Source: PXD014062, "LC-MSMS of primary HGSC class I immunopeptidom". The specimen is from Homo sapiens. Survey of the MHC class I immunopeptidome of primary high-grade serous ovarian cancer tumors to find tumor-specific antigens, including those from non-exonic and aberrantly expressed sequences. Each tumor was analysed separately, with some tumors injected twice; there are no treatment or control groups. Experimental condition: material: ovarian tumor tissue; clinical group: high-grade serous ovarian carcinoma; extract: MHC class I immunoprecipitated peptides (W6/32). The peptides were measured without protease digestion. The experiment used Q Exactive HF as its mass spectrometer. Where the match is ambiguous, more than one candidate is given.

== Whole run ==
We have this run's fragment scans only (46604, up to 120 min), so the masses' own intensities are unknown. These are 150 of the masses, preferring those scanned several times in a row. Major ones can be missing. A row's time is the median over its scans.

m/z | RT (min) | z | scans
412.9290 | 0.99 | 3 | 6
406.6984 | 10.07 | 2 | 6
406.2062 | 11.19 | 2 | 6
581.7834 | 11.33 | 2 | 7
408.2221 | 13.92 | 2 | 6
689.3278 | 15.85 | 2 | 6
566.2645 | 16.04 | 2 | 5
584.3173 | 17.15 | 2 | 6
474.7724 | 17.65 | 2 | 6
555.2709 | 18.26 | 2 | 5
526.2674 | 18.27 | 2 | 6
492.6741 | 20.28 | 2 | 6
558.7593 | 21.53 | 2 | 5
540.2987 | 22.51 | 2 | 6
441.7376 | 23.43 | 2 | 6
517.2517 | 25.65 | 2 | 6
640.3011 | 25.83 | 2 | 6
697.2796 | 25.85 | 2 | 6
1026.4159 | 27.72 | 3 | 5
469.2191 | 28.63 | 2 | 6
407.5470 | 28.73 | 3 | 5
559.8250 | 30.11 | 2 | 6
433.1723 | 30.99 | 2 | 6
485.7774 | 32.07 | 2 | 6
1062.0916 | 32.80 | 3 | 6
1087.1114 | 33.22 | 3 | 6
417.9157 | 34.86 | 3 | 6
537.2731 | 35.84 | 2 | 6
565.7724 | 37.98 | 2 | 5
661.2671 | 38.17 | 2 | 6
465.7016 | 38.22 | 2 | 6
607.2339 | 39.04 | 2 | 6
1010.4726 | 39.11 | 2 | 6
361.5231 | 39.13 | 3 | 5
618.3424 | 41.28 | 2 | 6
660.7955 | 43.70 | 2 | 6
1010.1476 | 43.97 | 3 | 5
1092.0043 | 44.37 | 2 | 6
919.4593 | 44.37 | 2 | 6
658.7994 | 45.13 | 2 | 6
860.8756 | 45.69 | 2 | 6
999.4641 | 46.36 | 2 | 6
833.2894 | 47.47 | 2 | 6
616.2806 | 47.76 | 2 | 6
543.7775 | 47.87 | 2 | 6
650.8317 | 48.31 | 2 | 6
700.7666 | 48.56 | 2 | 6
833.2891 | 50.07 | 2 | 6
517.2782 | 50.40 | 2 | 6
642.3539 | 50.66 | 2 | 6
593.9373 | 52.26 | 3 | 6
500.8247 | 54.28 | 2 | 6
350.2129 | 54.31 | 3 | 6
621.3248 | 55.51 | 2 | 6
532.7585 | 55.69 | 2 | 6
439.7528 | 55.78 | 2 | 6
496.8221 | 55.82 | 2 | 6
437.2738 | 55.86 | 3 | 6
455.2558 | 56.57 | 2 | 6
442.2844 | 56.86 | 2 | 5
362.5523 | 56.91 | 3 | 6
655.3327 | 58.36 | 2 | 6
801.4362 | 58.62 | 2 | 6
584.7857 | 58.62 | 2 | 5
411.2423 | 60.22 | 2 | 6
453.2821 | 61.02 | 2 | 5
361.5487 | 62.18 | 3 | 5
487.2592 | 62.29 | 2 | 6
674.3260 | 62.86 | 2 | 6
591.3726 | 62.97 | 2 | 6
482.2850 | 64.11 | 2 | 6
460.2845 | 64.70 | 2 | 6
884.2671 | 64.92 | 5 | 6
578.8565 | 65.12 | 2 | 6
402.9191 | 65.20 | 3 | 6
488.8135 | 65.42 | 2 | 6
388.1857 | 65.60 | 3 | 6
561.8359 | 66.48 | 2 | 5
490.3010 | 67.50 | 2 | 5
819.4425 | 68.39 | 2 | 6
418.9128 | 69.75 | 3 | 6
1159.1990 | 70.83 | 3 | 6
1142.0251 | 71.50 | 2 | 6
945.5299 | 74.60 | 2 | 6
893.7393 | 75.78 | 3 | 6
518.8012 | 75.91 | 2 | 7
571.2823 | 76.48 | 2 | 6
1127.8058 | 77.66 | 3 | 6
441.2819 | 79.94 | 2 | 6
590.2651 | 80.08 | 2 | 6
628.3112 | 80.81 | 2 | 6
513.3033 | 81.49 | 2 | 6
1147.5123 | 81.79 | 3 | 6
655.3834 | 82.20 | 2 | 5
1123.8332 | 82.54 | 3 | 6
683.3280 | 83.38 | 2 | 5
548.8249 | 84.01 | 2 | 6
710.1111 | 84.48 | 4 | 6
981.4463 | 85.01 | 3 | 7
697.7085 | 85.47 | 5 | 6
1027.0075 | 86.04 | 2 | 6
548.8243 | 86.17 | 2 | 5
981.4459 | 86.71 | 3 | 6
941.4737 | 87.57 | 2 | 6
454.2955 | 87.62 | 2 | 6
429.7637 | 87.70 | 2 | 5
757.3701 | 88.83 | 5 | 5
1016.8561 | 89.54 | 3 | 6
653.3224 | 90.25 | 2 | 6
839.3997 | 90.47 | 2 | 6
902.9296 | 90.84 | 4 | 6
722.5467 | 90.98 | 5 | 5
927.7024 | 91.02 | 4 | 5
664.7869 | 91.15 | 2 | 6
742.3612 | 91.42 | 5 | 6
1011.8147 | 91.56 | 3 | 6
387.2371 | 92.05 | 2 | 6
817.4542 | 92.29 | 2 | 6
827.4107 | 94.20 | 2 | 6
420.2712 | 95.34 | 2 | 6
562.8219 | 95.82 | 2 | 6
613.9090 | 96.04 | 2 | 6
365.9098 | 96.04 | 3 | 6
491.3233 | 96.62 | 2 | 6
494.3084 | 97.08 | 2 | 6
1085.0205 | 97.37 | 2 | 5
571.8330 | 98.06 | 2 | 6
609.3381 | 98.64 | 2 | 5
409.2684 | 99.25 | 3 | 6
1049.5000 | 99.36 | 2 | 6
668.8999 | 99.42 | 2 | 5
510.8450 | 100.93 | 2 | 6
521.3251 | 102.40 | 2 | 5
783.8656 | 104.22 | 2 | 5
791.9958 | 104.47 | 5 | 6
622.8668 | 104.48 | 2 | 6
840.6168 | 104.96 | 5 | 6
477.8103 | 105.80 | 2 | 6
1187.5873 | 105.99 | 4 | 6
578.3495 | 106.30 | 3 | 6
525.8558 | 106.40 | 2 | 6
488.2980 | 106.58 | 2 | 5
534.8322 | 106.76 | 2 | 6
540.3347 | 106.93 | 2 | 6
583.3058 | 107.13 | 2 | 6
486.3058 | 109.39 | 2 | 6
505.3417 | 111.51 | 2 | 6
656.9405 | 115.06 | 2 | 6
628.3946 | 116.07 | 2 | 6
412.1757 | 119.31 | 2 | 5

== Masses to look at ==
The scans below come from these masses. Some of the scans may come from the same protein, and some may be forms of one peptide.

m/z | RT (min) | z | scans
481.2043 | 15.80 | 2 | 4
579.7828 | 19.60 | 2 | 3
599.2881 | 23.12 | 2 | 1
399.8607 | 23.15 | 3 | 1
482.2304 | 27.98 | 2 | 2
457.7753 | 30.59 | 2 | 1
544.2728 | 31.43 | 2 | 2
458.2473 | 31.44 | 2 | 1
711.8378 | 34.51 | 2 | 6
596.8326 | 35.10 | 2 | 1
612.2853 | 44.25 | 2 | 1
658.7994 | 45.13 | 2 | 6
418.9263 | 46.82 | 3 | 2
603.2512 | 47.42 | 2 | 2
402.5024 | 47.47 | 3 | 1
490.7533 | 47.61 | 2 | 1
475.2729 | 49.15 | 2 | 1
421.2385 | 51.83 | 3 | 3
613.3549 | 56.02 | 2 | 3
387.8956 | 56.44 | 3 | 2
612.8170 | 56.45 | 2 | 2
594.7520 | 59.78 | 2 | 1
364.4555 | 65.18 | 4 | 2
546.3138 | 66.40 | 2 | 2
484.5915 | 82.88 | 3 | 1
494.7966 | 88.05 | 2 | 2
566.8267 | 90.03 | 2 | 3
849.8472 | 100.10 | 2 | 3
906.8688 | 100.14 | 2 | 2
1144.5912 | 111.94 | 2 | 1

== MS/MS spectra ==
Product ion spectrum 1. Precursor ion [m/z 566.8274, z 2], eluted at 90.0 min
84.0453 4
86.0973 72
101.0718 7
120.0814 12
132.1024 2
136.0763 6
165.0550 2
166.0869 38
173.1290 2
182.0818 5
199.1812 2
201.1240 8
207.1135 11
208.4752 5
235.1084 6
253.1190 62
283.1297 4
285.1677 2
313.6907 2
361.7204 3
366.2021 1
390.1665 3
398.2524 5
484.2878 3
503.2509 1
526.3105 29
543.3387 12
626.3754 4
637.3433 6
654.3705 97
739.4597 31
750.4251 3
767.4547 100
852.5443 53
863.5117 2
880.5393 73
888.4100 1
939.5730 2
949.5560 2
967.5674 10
Shortlist:
#1 RQLQQLISF [confident, 99%]
Source protein: CDKN2A-interacting protein (CDKN2AIP, Q9NXV6)
Assigned peaks: b6 (767.45) | b5 (654.37) | b7 (880.54) | L/I immonium (86.10) | y2 (253.12) | a7 (852.54) | y1 (166.09) | a6 (739.46) | b4 (526.31) | F immonium (120.08) | b8 (967.57) | int(IS) (201.12) | Q immonium (101.07) | y2-H2O (235.11) | b5-NH3 (637.34) | b3 (398.25) | Q-NH3 immonium (84.05) | a5 (626.38) | b6-NH3 (750.43) | b8++ (484.29) | int(IS-CO) (173.13) | b2 (285.17) | b8-H2O (949.56) | a8 (939.57) | b7-NH3 (863.51) | y3 (366.20)

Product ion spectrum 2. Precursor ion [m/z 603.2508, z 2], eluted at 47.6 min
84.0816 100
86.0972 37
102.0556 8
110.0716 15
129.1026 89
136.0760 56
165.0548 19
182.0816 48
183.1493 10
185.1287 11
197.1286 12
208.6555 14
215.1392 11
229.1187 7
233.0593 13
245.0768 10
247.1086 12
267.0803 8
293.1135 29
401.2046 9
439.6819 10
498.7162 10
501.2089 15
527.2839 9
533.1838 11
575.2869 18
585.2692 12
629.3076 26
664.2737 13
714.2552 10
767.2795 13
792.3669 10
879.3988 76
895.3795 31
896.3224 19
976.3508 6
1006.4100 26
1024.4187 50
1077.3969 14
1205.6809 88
Shortlist:
#1 KTFDHYCEY [confident, 99%]
Source protein: Cytoplasmic dynein 1 heavy chain 1 (DYNC1H1, Q14204)
Assigned peaks: K-NH3 immonium (84.08) | Y immonium (136.08) | b8 (1024.42) | y1 (182.08) | b7 (895.38) | y2-H2O (293.11) | b5 (629.31) | b8-H2O (1006.41) | int(TFDH) (501.21) | H immonium (110.07) | y8 (1077.40) | int(HYCE) (533.18) | y5 (714.26) | b6 (792.37) | b7-NH3++ (439.68) | E immonium (102.06) | y7 (976.35)

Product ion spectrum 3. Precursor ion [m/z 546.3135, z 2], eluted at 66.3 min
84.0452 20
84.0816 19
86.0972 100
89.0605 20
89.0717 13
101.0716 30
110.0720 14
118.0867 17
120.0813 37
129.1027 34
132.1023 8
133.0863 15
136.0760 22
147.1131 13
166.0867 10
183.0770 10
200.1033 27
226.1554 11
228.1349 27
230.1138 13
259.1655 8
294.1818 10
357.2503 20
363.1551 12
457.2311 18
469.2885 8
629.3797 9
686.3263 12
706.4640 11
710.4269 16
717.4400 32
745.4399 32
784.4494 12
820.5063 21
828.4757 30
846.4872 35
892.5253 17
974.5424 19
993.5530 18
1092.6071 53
Shortlist:
#1 AQIRYLTQV [confident, 99%]
Source protein: Mediator of RNA polymerase II transcription subunit 11 (MED11, Q9P086)
Assigned peaks: L/I immonium (86.10) | b7 (846.49) | a6 (717.44) | b6 (745.44) | b7-H2O (828.48) | Q immonium (101.07) | b2 (200.10) | y2-H2O (228.13) | Y immonium (136.08) | Q-NH3 immonium (84.05) | b8 (974.54) | y7 (892.53) | y1 (118.09) | b2-NH3 (183.08) | b4 (469.29)

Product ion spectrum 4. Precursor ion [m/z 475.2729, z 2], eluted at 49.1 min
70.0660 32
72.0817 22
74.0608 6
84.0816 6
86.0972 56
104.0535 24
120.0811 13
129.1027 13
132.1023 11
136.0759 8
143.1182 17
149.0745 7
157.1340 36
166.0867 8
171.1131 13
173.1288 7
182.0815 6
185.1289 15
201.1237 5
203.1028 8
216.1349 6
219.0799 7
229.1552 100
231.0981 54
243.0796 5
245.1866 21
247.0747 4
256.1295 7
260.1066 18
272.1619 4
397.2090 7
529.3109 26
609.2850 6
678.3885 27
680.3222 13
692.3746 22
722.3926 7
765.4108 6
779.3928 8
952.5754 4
Shortlist:
#1 AISPAISKY [probable, 95%]
Source protein: Allergin-1 (MILR1, Q7Z6M3)
Assigned peaks: L/I immonium (86.10) | a2 (157.13) | P immonium (70.07) | y6 (678.39) | b2 (185.13) | Y immonium (136.08) | int(SPA) (256.13) | y3 (397.21) | K-NH3 immonium (84.08) | y1 (182.08) | y7 (765.41) | b3 (272.16)

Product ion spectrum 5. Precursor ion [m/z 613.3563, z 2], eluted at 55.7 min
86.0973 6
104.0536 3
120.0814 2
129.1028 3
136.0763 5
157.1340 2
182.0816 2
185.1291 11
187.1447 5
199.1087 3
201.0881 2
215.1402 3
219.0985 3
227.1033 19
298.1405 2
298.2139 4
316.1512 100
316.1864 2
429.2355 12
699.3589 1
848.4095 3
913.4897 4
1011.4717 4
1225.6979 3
Shortlist: no reliable match

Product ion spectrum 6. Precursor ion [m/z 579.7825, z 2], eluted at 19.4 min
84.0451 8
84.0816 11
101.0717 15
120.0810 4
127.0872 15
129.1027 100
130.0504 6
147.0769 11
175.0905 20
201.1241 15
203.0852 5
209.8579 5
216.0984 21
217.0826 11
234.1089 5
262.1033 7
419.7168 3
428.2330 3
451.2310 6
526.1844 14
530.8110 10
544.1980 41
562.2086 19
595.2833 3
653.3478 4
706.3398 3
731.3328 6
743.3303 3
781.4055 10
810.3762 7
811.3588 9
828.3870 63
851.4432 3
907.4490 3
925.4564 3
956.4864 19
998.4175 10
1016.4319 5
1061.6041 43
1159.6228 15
Shortlist:
#1 AMKPPGAQGSQS [confident, 99%]
Source protein: Cyclin-dependent kinase 2-associated protein 2 (CDK2AP2, O75956)
Assigned peaks: y9 (828.39) | y2-H2O (216.10) | a2 (175.09) | y10 (956.49) | Q immonium (101.07) | K-NH3 immonium (84.08) | y2-NH3 (217.08) | b8 (781.41) | y9-NH3 (811.36) | Q-NH3 immonium (84.05) | y9-H2O (810.38) | int(PPGAQ) (451.23) | y8 (731.33) | y2 (234.11) | b2 (203.09) | b7 (653.35) | b4 (428.23) | b10-H2O (907.45) | b9++ (419.72) | b10 (925.46)

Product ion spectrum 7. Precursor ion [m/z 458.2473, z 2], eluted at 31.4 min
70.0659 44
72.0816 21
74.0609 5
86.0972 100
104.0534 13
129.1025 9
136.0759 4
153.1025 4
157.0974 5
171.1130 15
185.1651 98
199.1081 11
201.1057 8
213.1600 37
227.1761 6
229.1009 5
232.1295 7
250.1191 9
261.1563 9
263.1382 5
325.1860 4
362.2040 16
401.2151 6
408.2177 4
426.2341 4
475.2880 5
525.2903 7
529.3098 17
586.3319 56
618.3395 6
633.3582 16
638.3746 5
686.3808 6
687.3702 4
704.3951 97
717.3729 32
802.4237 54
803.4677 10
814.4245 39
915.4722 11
Shortlist: no confident match
Several fragments fit a peptide of similar m/z: IVAGTLTNK (2+), giving b2 (213.16) | y2 (261.16) | y3 (362.20) | y4 (475.29) | y6 (633.36) | y7 (704.40) | y8 (803.47)

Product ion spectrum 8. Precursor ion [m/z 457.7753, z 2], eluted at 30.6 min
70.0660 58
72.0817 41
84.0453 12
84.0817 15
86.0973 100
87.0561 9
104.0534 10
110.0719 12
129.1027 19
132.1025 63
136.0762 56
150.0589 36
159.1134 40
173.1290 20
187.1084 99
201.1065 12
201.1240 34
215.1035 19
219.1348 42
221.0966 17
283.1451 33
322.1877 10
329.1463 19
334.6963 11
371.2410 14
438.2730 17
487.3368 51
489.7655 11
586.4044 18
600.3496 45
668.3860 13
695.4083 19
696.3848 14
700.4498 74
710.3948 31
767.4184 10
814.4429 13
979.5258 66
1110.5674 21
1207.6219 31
Shortlist:
#1 DVNVALRK [possible, 50%]
#2 DVNAVRKL [unlikely, 20%]
More than one sequence is compatible with the scan.
Source protein: Retinol-binding protein 1 (RBP1, P09455), if the peptide is right
Assigned peaks for the leading candidate: L/I immonium (86.10) | a2 (187.11) | y6 (700.45) | y4 (487.34) | V immonium (72.08) | y1-H2O (129.10) | b3 (329.15) | b2 (215.10) | y5 (586.40) | K-NH3 immonium (84.08) | N immonium (87.06)

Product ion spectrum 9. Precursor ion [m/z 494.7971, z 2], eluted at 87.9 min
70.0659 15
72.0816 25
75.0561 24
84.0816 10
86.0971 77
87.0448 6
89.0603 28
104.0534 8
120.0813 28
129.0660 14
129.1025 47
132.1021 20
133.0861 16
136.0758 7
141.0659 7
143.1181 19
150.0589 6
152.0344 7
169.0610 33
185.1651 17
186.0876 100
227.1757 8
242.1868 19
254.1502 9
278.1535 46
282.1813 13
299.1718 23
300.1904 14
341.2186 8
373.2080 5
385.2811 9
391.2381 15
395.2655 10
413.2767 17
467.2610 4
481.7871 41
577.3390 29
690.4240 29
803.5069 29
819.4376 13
Shortlist:
#1 GQILSVIKM [confident, 99%]
Source protein: PCNA-interacting partner (PARPBP, Q9NWS1)
Assigned peaks: b2 (186.09) | L/I immonium (86.10) | y2 (278.15) | b2-NH3 (169.06) | y7 (803.51) | y5 (577.34) | y6 (690.42) | V immonium (72.08) | b3 (299.17) | int(IK) (242.19) | int(ILSV) (413.28) | y3 (391.24) | int(LSV) (300.19) | int(LSV-H2O) (282.18) | K-NH3 immonium (84.08) | int(IL) (227.18) | M immonium (104.05) | y1 (150.06)

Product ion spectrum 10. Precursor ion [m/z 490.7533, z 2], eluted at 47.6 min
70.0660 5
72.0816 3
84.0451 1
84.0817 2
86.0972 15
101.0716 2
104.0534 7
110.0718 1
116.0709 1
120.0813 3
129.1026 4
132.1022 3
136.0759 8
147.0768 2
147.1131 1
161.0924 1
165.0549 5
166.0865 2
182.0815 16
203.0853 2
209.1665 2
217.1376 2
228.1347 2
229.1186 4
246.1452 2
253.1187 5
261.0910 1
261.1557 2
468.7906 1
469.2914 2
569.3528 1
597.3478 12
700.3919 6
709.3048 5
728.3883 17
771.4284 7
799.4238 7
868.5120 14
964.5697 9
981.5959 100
Shortlist:
#1 RQLAGAMAY [confident, 99%]
Source protein: Non-receptor tyrosine-protein kinase TNK1 (TNK1, Q13470)
Assigned peaks: b7 (728.39) | y1 (182.08) | L/I immonium (86.10) | b6 (597.35) | Y immonium (136.08) | a8 (771.43) | M immonium (104.05) | b8 (799.42) | a7 (700.39) | y2 (253.12) | b4 (469.29) | Q immonium (101.07) | a6 (569.35) | Q-NH3 immonium (84.05)

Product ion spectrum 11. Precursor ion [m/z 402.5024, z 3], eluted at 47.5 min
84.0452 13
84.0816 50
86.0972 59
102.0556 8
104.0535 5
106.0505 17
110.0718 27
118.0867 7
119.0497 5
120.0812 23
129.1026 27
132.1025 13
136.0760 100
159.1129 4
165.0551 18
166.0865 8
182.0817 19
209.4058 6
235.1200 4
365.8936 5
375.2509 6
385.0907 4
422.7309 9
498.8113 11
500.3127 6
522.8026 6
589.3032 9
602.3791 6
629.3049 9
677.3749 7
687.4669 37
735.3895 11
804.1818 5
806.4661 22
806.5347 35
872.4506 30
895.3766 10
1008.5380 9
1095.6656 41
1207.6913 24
The same neutral mass as scan 2, at another charge and at about the same time. Shared peaks include scan 2's b5, b7 and y1.
Shortlist:
#1 KTFDHYCEY [probable, 90%]
Source protein: Cytoplasmic dynein 1 heavy chain 1 (DYNC1H1, Q14204)
Assigned peaks: Y immonium (136.08) | K-NH3 immonium (84.08) | H immonium (110.07) | F immonium (120.08) | y1 (182.08) | E-H2O immonium (84.05) | b7 (895.38) | b5 (629.30) | E immonium (102.06)

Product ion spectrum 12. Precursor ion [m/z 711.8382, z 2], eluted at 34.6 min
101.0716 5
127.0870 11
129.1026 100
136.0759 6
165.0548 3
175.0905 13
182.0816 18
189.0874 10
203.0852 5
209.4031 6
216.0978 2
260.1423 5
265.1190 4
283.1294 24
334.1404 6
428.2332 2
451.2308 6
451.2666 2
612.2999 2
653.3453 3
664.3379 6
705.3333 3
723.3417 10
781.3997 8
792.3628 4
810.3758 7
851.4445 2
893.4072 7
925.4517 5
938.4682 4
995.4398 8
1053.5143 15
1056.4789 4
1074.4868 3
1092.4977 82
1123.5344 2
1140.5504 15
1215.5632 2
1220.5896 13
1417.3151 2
Compared with scan 6, this peptide measures about 264.11 Da heavier. Recurring here: that scan's b2, b4, b7, b8 and b10. Shifted by that mass: that scan's y8 to 995.44 (y10 here), y9 to 1092.50 (y11 here), y10 to 1220.59 (y12 here).
Shortlist:
#1 AMKPPGAQGSQSTY [confident, 99%]
Source protein: Cyclin-dependent kinase 2-associated protein 2 (CDK2AP2, O75956)
Assigned peaks: y11 (1092.50) | y2 (283.13) | y1 (182.08) | b11 (1053.51) | b12 (1140.55) | a2 (175.09) | y12 (1220.59) | int(ST) (189.09) | b8 (781.40) | y10 (995.44) | Y immonium (136.08) | int(PPGAQ) (451.23) | b10 (925.45) | Q immonium (101.07) | b2 (203.09) | int(MK) (260.14) | y2-H2O (265.12) | y11-H2O (1074.49) | b7 (653.35) | b13-H2O++ (612.30) | b4 (428.23) | int(SQ) (216.10)

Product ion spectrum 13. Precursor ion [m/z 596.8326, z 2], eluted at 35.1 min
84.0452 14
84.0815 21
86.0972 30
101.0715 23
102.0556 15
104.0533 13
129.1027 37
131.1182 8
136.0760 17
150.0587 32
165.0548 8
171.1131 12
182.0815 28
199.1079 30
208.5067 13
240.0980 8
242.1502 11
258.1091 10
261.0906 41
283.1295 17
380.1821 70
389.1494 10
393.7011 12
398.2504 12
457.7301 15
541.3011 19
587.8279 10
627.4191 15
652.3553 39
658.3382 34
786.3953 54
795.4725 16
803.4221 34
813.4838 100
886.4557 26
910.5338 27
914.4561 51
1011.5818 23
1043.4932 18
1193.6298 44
Shortlist:
#1 KLKGTVGEPTY [probable, 90%]
Source protein: Cytoplasmic dynein 1 heavy chain 1 (DYNC1H1, Q14204)
Assigned peaks: b8 (813.48) | y3 (380.18) | L/I immonium (86.10) | y1 (182.08) | b9 (910.53) | b10 (1011.58) | K-NH3 immonium (84.08) | y2 (283.13) | Y immonium (136.08) | b8-H2O (795.47) | E immonium (102.06) | b6 (627.42) | E-H2O immonium (84.05) | precursor-H2O++ (587.83)
Likely also present: LQRMEQQEM (2+), giving y1 (150.06) | b2 (242.15) | b3 (398.25) | b5 (658.34) | b6 (786.40) | b7 (914.46) | b8 (1043.49)

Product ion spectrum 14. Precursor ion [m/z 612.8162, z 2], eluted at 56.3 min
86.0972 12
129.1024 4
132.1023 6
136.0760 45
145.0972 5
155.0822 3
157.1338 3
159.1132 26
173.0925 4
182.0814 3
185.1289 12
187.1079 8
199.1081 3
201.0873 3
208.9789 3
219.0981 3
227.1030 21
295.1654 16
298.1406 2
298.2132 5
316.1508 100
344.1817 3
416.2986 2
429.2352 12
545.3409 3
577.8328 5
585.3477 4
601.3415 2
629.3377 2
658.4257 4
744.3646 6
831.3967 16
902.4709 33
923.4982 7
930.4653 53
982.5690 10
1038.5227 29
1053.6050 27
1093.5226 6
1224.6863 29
Shortlist:
#1 SVDGTRTNVYL [confident, 99%]
Source protein: GDNF-inducible zinc finger protein 1 (GZF1, Q9H116)
Assigned peaks: b9 (930.47) | Y immonium (136.08) | a9 (902.47) | y9 (1038.52) | a2 (159.11) | y2 (295.17) | b8 (831.40) | L/I immonium (86.10) | b2 (187.11) | y8 (923.50) | b10 (1093.52) | y1 (132.10)

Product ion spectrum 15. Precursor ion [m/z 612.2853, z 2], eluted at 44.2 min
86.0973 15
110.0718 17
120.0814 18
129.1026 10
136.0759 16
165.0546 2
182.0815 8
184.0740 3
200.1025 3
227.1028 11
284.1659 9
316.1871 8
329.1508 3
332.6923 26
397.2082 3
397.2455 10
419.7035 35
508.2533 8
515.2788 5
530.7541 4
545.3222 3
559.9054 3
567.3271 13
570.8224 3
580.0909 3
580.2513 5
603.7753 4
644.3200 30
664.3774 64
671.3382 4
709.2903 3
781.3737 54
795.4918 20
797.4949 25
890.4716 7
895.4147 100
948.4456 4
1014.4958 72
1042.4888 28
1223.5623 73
Shortlist:
#1 RQMVEHGGFY [confident, 99%]
Source protein: Cytoplasmic dynein 1 heavy chain 1 (DYNC1H1, Q14204)
Assigned peaks: b8 (895.41) | precursor (1223.56) | a9 (1014.50) | b6 (781.37) | b7++ (419.70) | b5 (644.32) | b9 (1042.49) | F immonium (120.08) | H immonium (110.07) | Y immonium (136.08) | y1 (182.08) | y5 (580.25) | b4 (515.28) | precursor-NH3++ (603.78) | y6 (709.29) | y2 (329.15)

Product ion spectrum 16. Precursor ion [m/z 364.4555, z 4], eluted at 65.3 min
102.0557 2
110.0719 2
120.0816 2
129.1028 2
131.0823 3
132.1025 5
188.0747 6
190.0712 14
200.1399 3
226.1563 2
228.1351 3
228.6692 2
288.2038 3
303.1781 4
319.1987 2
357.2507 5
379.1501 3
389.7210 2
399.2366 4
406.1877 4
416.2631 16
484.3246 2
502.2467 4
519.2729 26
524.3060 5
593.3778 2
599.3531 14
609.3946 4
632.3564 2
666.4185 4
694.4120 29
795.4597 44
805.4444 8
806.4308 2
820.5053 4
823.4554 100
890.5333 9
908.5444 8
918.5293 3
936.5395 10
Shortlist:
#1 RPRNLGELCQRL [confident, 99%]
Source protein: Prenylated Rab acceptor protein 1 (RABAC1, Q9UI14)
Assigned peaks: b7 (823.46) | a7 (795.46) | b6 (694.41) | y4 (519.27) | y3 (416.26) | b8 (936.54) | a8 (908.54) | b7-H2O (805.44) | b4 (524.31) | y1 (132.10) | a6 (666.42) | y4-NH3 (502.25) | y3-NH3 (399.24) | y2 (288.20) | int(NL) (228.14) | int(NL-CO) (200.14) | b8-H2O (918.53) | b7-NH3 (806.43) | b5++ (319.20) | y5 (632.36) | E immonium (102.06)

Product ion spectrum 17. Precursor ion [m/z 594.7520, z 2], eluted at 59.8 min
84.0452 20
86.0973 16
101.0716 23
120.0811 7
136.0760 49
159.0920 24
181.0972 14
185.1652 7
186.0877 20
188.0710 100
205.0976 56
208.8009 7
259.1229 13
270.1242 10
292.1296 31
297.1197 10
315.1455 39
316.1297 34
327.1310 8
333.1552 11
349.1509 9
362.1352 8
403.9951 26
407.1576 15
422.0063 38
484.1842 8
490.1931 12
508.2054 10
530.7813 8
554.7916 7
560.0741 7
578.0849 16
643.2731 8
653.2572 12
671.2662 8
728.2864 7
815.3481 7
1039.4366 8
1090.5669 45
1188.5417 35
Shortlist:
#1 YQDTYGQQW [confident, 99%]
Source protein: Heterogeneous nuclear ribonucleoprotein R (HNRNPR, O43390)
Assigned peaks: y1 (205.10) | Y immonium (136.08) | y2-H2O (315.15) | y2-NH3 (316.13) | b2 (292.13) | W immonium (159.09) | Q immonium (101.07) | Q-NH3 immonium (84.05) | b3 (407.16) | b5-H2O (653.26) | b4-H2O (490.19) | y2 (333.16) | b4 (508.21) | int(YGQ) (349.15) | b5 (671.27) | a5 (643.27) | b6 (728.29)

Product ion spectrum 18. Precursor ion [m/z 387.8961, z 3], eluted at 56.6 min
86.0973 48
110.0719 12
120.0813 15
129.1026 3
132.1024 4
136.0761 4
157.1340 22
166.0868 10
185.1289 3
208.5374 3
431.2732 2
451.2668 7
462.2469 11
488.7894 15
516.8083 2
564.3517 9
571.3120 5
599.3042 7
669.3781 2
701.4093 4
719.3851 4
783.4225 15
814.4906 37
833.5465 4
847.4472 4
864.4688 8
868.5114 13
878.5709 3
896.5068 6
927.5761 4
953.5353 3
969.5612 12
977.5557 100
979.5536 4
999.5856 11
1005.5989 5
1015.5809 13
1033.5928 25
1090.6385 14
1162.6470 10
Shortlist:
#1 AIIQERLRY [confident, 98%]
Source protein: Cytoplasmic dynein 1 heavy chain 1 (DYNC1H1, Q14204)
Assigned peaks: y7 (977.56) | L/I immonium (86.10) | a2 (157.13) | y8 (1090.64) | y6 (864.47) | y3 (451.27) | Y immonium (136.08) | y5-NH3 (719.39) | y6-NH3 (847.45) | b2 (185.13)

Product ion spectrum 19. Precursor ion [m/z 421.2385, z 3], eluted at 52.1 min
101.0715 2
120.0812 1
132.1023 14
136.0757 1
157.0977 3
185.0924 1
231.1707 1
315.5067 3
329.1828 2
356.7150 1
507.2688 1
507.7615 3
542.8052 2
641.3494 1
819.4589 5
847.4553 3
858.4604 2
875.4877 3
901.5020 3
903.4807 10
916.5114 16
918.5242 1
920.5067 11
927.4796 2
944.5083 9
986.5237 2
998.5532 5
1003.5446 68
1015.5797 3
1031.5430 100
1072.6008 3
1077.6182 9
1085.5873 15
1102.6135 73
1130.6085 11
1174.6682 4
Shortlist:
#1 SPSGRRVYQVL [confident, 99%]
Source protein: Zinc finger SWIM domain-containing protein 7 (ZSWIM7, Q19AV6)
Assigned peaks: b9 (1031.54) | a10 (1102.61) | a9 (1003.54) | y1 (132.10) | b10 (1130.61) | b8 (903.48) | y9 (1077.62) | y10 (1174.67) | a8 (875.49) | a2 (157.10) | b9-NH3++ (507.76) | Q immonium (101.07) | Y immonium (136.08) | b6 (641.35) | y2 (231.17) | b9-H2O++ (507.27) | b2 (185.09)

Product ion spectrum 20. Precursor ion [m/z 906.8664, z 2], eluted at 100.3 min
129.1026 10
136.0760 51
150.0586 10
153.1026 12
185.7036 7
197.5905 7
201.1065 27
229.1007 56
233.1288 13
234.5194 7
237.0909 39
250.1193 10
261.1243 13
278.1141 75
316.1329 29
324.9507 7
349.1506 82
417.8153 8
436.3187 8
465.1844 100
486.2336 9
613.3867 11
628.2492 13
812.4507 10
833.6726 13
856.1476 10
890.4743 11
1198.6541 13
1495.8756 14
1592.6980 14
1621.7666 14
Shortlist:
#1 NYAYPYSYYYPMSM [probable, 90%]
Source protein: Leukocyte receptor cluster member 8 (LENG8, Q96PV6)
Assigned peaks: y4 (465.18) | b3 (349.15) | b2 (278.11) | int(PM) (229.10) | Y immonium (136.08) | y2 (237.09) | int(PMS) (316.13) | int(PM-CO) (201.11) | int(YP) (261.12) | y5 (628.25) | int(YP-CO) (233.13) | a2 (250.12) | y1 (150.06)

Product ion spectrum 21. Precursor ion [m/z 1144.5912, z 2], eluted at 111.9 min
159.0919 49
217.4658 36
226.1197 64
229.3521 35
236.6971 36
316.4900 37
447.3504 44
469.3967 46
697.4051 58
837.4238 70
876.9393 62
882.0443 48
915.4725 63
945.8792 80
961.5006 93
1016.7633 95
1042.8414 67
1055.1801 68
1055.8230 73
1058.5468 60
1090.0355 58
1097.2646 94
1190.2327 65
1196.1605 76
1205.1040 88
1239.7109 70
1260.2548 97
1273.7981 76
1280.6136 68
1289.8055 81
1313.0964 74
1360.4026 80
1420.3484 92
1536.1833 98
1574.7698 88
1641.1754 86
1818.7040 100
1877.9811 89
Shortlist: unidentified

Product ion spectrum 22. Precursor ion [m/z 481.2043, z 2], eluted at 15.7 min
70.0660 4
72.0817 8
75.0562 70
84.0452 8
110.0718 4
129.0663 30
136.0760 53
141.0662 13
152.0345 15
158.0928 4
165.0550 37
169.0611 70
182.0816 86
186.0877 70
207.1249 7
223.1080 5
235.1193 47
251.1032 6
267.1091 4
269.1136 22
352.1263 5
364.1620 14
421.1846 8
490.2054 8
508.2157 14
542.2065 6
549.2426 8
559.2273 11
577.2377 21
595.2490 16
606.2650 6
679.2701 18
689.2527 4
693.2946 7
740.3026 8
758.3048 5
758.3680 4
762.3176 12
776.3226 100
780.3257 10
Shortlist:
#1 GQPHEGSSY [confident, 99%]
Source protein: Mediator of RNA polymerase II transcription subunit 11 (MED11, Q9P086)
Assigned peaks: y7 (776.32) | y1 (182.08) | b2-NH3 (169.06) | b2 (186.09) | Y immonium (136.08) | int(PH) (235.12) | y2 (269.11) | y6 (679.27) | int(PHEGSS) (595.25) | int(PHEGS) (508.22) | int(PHE) (364.16) | b8-H2O (762.32) | b8 (780.33) | E-H2O immonium (84.05) | int(PHEG) (421.18) | b5 (549.24) | int(PH-CO) (207.12) | b7 (693.29) | y5 (542.21) | y2-H2O (251.10) | b6 (606.27) | y7-H2O (758.30) | int(HE) (267.11) | a2 (158.09) | P immonium (70.07) | H immonium (110.07)

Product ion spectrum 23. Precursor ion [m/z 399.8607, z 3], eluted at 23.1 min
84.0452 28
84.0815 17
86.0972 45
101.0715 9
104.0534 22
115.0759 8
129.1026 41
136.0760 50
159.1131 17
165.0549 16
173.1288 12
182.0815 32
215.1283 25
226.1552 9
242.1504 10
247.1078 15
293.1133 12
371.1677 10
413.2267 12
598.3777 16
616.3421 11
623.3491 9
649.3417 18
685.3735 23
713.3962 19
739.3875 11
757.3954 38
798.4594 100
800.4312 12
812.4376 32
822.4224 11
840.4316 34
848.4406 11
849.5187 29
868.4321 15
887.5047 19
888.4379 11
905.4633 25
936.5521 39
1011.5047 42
Shortlist:
#1 RQQKTDMQY [confident, 99%]
Source protein: DnaJ homolog subfamily B member 14 (DNAJB14, Q8TBM8)
Assigned peaks: Y immonium (136.08) | b6 (757.40) | y1 (182.08) | Q-NH3 immonium (84.05) | M immonium (104.05) | K-NH3 immonium (84.08) | b3 (413.23) | y2-NH3 (293.11) | b7 (888.44) | b6-H2O (739.39) | Q immonium (101.07)

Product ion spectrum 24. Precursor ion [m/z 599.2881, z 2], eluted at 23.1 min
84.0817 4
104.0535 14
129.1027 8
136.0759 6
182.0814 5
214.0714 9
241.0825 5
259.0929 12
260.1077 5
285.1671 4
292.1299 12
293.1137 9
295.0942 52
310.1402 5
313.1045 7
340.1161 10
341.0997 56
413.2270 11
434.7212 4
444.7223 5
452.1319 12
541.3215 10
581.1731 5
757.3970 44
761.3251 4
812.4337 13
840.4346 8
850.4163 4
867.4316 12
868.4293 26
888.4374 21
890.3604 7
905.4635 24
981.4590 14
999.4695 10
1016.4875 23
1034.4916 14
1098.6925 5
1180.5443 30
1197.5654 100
The same neutral mass as scan 23, at another charge and at about the same time. The peaks in common include scan 23's b3, b6, b7 and y1.
Shortlist:
#1 RQQKTDMQY [confident, 99%]
Source protein: DnaJ homolog subfamily B member 14 (DNAJB14, Q8TBM8)
Assigned peaks: precursor (1197.57) | b6 (757.40) | b8 (1016.49) | b7 (888.44) | M immonium (104.05) | y2-H2O (292.13) | b3 (413.23) | b8-NH3 (999.47) | b4 (541.32) | y2-NH3 (293.11) | Y immonium (136.08) | b7++ (444.72) | y1 (182.08) | y2 (310.14) | K-NH3 immonium (84.08) | b2 (285.17)

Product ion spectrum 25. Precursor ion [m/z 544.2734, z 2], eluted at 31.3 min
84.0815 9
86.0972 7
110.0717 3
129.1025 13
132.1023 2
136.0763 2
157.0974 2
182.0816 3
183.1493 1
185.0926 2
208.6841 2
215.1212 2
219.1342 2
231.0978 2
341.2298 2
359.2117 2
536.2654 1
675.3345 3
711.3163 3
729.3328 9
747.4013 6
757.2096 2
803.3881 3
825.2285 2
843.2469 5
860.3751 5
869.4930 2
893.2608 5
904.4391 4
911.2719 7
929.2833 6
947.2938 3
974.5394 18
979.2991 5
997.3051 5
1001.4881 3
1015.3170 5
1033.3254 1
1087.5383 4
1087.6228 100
Shortlist:
#1 KVMPQNHSF [probable, 90%]
Source protein: ATPase PAAT (PAAT, Q9H8K7)
Assigned peaks: K-NH3 immonium (84.08) | y6 (729.33) | y7 (860.38) | b8-H2O (904.44) | precursor (1087.54) | H immonium (110.07) | y6-H2O (711.32) | b3 (359.21)

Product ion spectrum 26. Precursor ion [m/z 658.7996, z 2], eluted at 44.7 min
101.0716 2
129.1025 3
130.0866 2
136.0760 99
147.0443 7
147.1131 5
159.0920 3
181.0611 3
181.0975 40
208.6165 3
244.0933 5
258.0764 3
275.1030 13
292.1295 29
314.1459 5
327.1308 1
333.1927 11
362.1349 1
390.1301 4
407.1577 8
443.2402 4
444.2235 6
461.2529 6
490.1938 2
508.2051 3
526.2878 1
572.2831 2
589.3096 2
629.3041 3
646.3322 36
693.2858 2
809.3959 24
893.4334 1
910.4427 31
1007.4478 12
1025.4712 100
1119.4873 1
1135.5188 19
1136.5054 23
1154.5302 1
Against scan 17, this peptide measures about 128.10 Da heavier. Recurring here: scan 17's b2, b3 and b4. Moved by the same mass: that scan's y1 to 333.19 (y2 here), y2 to 461.25 (y3 here).
Shortlist:
#1 YQDTYGQQWK [confident, 99%]
Source protein: Heterogeneous nuclear ribonucleoprotein R (HNRNPR, O43390)
Assigned peaks: y8 (1025.47) | Y immonium (136.08) | y5 (646.33) | y7 (910.44) | b2 (292.13) | y6 (809.40) | y9-NH3 (1136.51) | y9-H2O (1135.52) | b2-NH3 (275.10) | y2 (333.19) | b3 (407.16) | y3 (461.25) | y3-NH3 (444.22) | int(GQQ) (314.15) | int(QD) (244.09) | y1 (147.11) | y3-H2O (443.24) | b3-NH3 (390.13) | y5-NH3 (629.30) | W immonium (159.09) | y1-H2O (129.10) | b4 (508.21) | y1-NH3 (130.09) | b4-H2O (490.19) | Q immonium (101.07) | y4 (589.31) | y4-NH3 (572.28)

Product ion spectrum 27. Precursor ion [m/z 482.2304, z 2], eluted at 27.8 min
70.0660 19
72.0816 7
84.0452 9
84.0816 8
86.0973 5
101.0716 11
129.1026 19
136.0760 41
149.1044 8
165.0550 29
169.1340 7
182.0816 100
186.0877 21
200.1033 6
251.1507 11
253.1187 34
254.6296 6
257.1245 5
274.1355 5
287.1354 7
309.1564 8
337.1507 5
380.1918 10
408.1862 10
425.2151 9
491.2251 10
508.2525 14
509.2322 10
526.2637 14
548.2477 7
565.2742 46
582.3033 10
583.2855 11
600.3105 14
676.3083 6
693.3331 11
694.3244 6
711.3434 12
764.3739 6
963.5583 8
Shortlist:
#1 QAGPATGQAY [confident, 99%]
Source protein: Leukocyte receptor cluster member 8 (LENG8, Q96PV6)
Assigned peaks: y1 (182.08) | b7-H2O (565.27) | Y immonium (136.08) | y2 (253.12) | int(GQ) (186.09) | P immonium (70.07) | b6 (526.26) | b6-H2O (508.25) | b8 (711.34) | a1 (101.07) | b7 (583.29) | b8-H2O (693.33) | b5-NH3 (408.19) | b6-NH3 (509.23) | Q-NH3 immonium (84.05) | b5 (425.22) | int(TGQ) (287.14) | b9-H2O (764.37) | b2 (200.10) | b3 (257.12) | b4-NH3 (337.15)

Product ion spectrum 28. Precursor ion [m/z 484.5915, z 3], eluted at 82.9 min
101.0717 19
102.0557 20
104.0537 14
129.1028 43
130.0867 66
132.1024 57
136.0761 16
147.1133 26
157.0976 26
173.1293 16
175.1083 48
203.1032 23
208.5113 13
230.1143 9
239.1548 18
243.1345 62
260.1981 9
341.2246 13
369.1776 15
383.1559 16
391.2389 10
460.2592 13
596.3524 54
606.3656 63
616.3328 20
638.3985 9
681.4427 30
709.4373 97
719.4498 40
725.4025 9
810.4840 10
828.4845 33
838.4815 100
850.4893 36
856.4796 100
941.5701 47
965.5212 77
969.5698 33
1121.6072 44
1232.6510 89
Shortlist:
#1 TTQGVDMISKMLK [confident, 99%]
Source protein: Cytoplasmic dynein 1 heavy chain 1 (DYNC1H1, Q14204)
Assigned peaks: y11-NH3 (1232.65) | y8 (965.52) | y1-NH3 (130.09) | y5 (606.37) | a2 (175.11) | y10 (1121.61) | y1-H2O (129.10) | y6 (719.45) | y7 (850.49) | y1 (147.11) | b2 (203.10) | y11-H2O++ (616.33) | Q immonium (101.07) | M immonium (104.05) | int(MISK) (460.26) | y3 (391.24) | y2 (260.20)

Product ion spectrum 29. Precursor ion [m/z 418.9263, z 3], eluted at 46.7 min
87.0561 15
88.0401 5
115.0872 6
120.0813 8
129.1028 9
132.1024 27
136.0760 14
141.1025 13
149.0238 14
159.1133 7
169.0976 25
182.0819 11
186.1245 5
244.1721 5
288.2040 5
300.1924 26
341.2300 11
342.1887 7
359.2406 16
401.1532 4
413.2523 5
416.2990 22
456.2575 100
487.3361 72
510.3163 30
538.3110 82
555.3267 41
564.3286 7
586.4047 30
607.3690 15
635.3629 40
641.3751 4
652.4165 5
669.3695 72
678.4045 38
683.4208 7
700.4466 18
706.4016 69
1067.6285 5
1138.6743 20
Shortlist:
#1 RALDVNVALRK [confident, 99%]
Source protein: Retinol-binding protein 1 (RBP1, P09455)
Assigned peaks: b4 (456.26) | y4 (487.34) | b6 (669.37) | b5 (555.33) | y5 (586.40) | y3 (416.30) | y6 (700.45) | N immonium (87.06) | b3 (341.23) | y1-H2O (129.10) | y6-NH3 (683.42) | precursor-NH3+++ (413.25) | y4++ (244.17) | D immonium (88.04) | a6 (641.38)

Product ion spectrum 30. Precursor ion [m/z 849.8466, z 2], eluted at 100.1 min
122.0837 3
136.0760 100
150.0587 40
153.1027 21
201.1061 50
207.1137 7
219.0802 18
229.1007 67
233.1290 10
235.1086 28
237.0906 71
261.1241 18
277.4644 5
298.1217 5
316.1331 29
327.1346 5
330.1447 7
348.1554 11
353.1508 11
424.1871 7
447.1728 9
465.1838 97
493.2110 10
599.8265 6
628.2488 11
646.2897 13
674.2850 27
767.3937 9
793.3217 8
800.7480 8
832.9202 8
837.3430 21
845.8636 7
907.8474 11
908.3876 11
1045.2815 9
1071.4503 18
Compared with scan 20, the neutral mass is about 114.04 Da lighter. Recurring here: that scan's y1, y2, y4 and y5. Shifted by that mass: scan 20's b3 to 235.11 (b2 here).
Shortlist:
#1 YAYPYSYYYPMSM [confident, 99%]
Source protein: Leukocyte receptor cluster member 8 (LENG8, Q96PV6)
Assigned peaks: Y immonium (136.08) | y4 (465.18) | y2 (237.09) | int(PM) (229.10) | int(PM-CO) (201.11) | y1 (150.06) | int(PMS) (316.13) | b2 (235.11) | int(PYSYY) (674.29) | int(PYSYYY) (837.34) | y2-H2O (219.08) | int(YP) (261.12) | b8 (1071.45) | int(PYS) (348.16) | y5 (628.25) | b7 (908.39) | int(YP-CO) (233.13) | y4-H2O (447.17) | int(YPY) (424.19) | a2 (207.11) | int(PYS-H2O) (330.14) | int(PMS-H2O) (298.12) | int(YY) (327.13)

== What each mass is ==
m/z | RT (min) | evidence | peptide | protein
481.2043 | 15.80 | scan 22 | GQPHEGSSY | MED11
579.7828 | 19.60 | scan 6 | AMKPPGAQGSQS | CDK2AP2
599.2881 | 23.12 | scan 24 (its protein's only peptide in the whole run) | RQQKTDMQY | DNAJB14 (rests on one peptide)
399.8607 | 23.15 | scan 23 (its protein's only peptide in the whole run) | RQQKTDMQY | DNAJB14 (rests on one peptide)
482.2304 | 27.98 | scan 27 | QAGPATGQAY | LENG8
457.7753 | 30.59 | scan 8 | DVNVALRK (uncertain) | RBP1, if the peptide is right
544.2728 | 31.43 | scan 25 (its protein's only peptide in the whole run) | KVMPQNHSF | PAAT (rests on one peptide)
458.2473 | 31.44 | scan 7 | unknown | -
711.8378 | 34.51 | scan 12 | AMKPPGAQGSQSTY | CDK2AP2
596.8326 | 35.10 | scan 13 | KLKGTVGEPTY | DYNC1H1
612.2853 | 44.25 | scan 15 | RQMVEHGGFY | DYNC1H1
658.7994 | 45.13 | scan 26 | YQDTYGQQWK | HNRNPR
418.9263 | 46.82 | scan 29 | RALDVNVALRK | RBP1
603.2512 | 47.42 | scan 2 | KTFDHYCEY | DYNC1H1
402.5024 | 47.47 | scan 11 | KTFDHYCEY | DYNC1H1
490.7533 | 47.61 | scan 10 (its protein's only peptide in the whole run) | RQLAGAMAY | TNK1 (rests on one peptide)
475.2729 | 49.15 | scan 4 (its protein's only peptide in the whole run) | AISPAISKY | MILR1 (rests on one peptide)
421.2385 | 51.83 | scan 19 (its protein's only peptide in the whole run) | SPSGRRVYQVL | ZSWIM7 (rests on one peptide)
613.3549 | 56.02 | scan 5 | unknown | -
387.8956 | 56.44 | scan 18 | AIIQERLRY | DYNC1H1
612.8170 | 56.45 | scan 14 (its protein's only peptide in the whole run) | SVDGTRTNVYL | GZF1 (rests on one peptide)
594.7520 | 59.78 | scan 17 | YQDTYGQQW | HNRNPR
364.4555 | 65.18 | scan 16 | RPRNLGELCQRL | RABAC1
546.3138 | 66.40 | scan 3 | AQIRYLTQV | MED11
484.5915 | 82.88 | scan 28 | TTQGVDMISKMLK | DYNC1H1
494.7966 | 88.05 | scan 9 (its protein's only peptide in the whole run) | GQILSVIKM | PARPBP (rests on one peptide)
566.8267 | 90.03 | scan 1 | RQLQQLISF | CDKN2AIP
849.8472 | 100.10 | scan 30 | YAYPYSYYYPMSM | LENG8
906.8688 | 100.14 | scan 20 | NYAYPYSYYYPMSM | LENG8
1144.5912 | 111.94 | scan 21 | unknown | -

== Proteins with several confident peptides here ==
- Scans 2, 11, 13, 15, 18 and 28: 5 peptides of Cytoplasmic dynein 1 heavy chain 1 (DYNC1H1, Q14204). These scans cover residues 2633-2641, 2684-2693, 3891-3901, 4188-4196 and 4333-4345 of its 4646 residues.
- Scans 3 and 22: 2 peptides of Mediator of RNA polymerase II transcription subunit 11 (MED11, Q9P086). These scans cover residues 65-73 and 76-84 of its 117 residues.
- Scans 6 and 12: 2 peptides of Cyclin-dependent kinase 2-associated protein 2 (CDK2AP2, O75956). These scans cover residues 61-74 of its 126 residues.
- Scans 17 and 26: 2 peptides of Heterogeneous nuclear ribonucleoprotein R (HNRNPR, O43390). These scans cover residues 624-633 of its 633 residues.
- Scans 20, 27 and 30: 3 peptides of Leukocyte receptor cluster member 8 (LENG8, Q96PV6). These scans cover residues 94-107 and 195-204 of its 800 residues.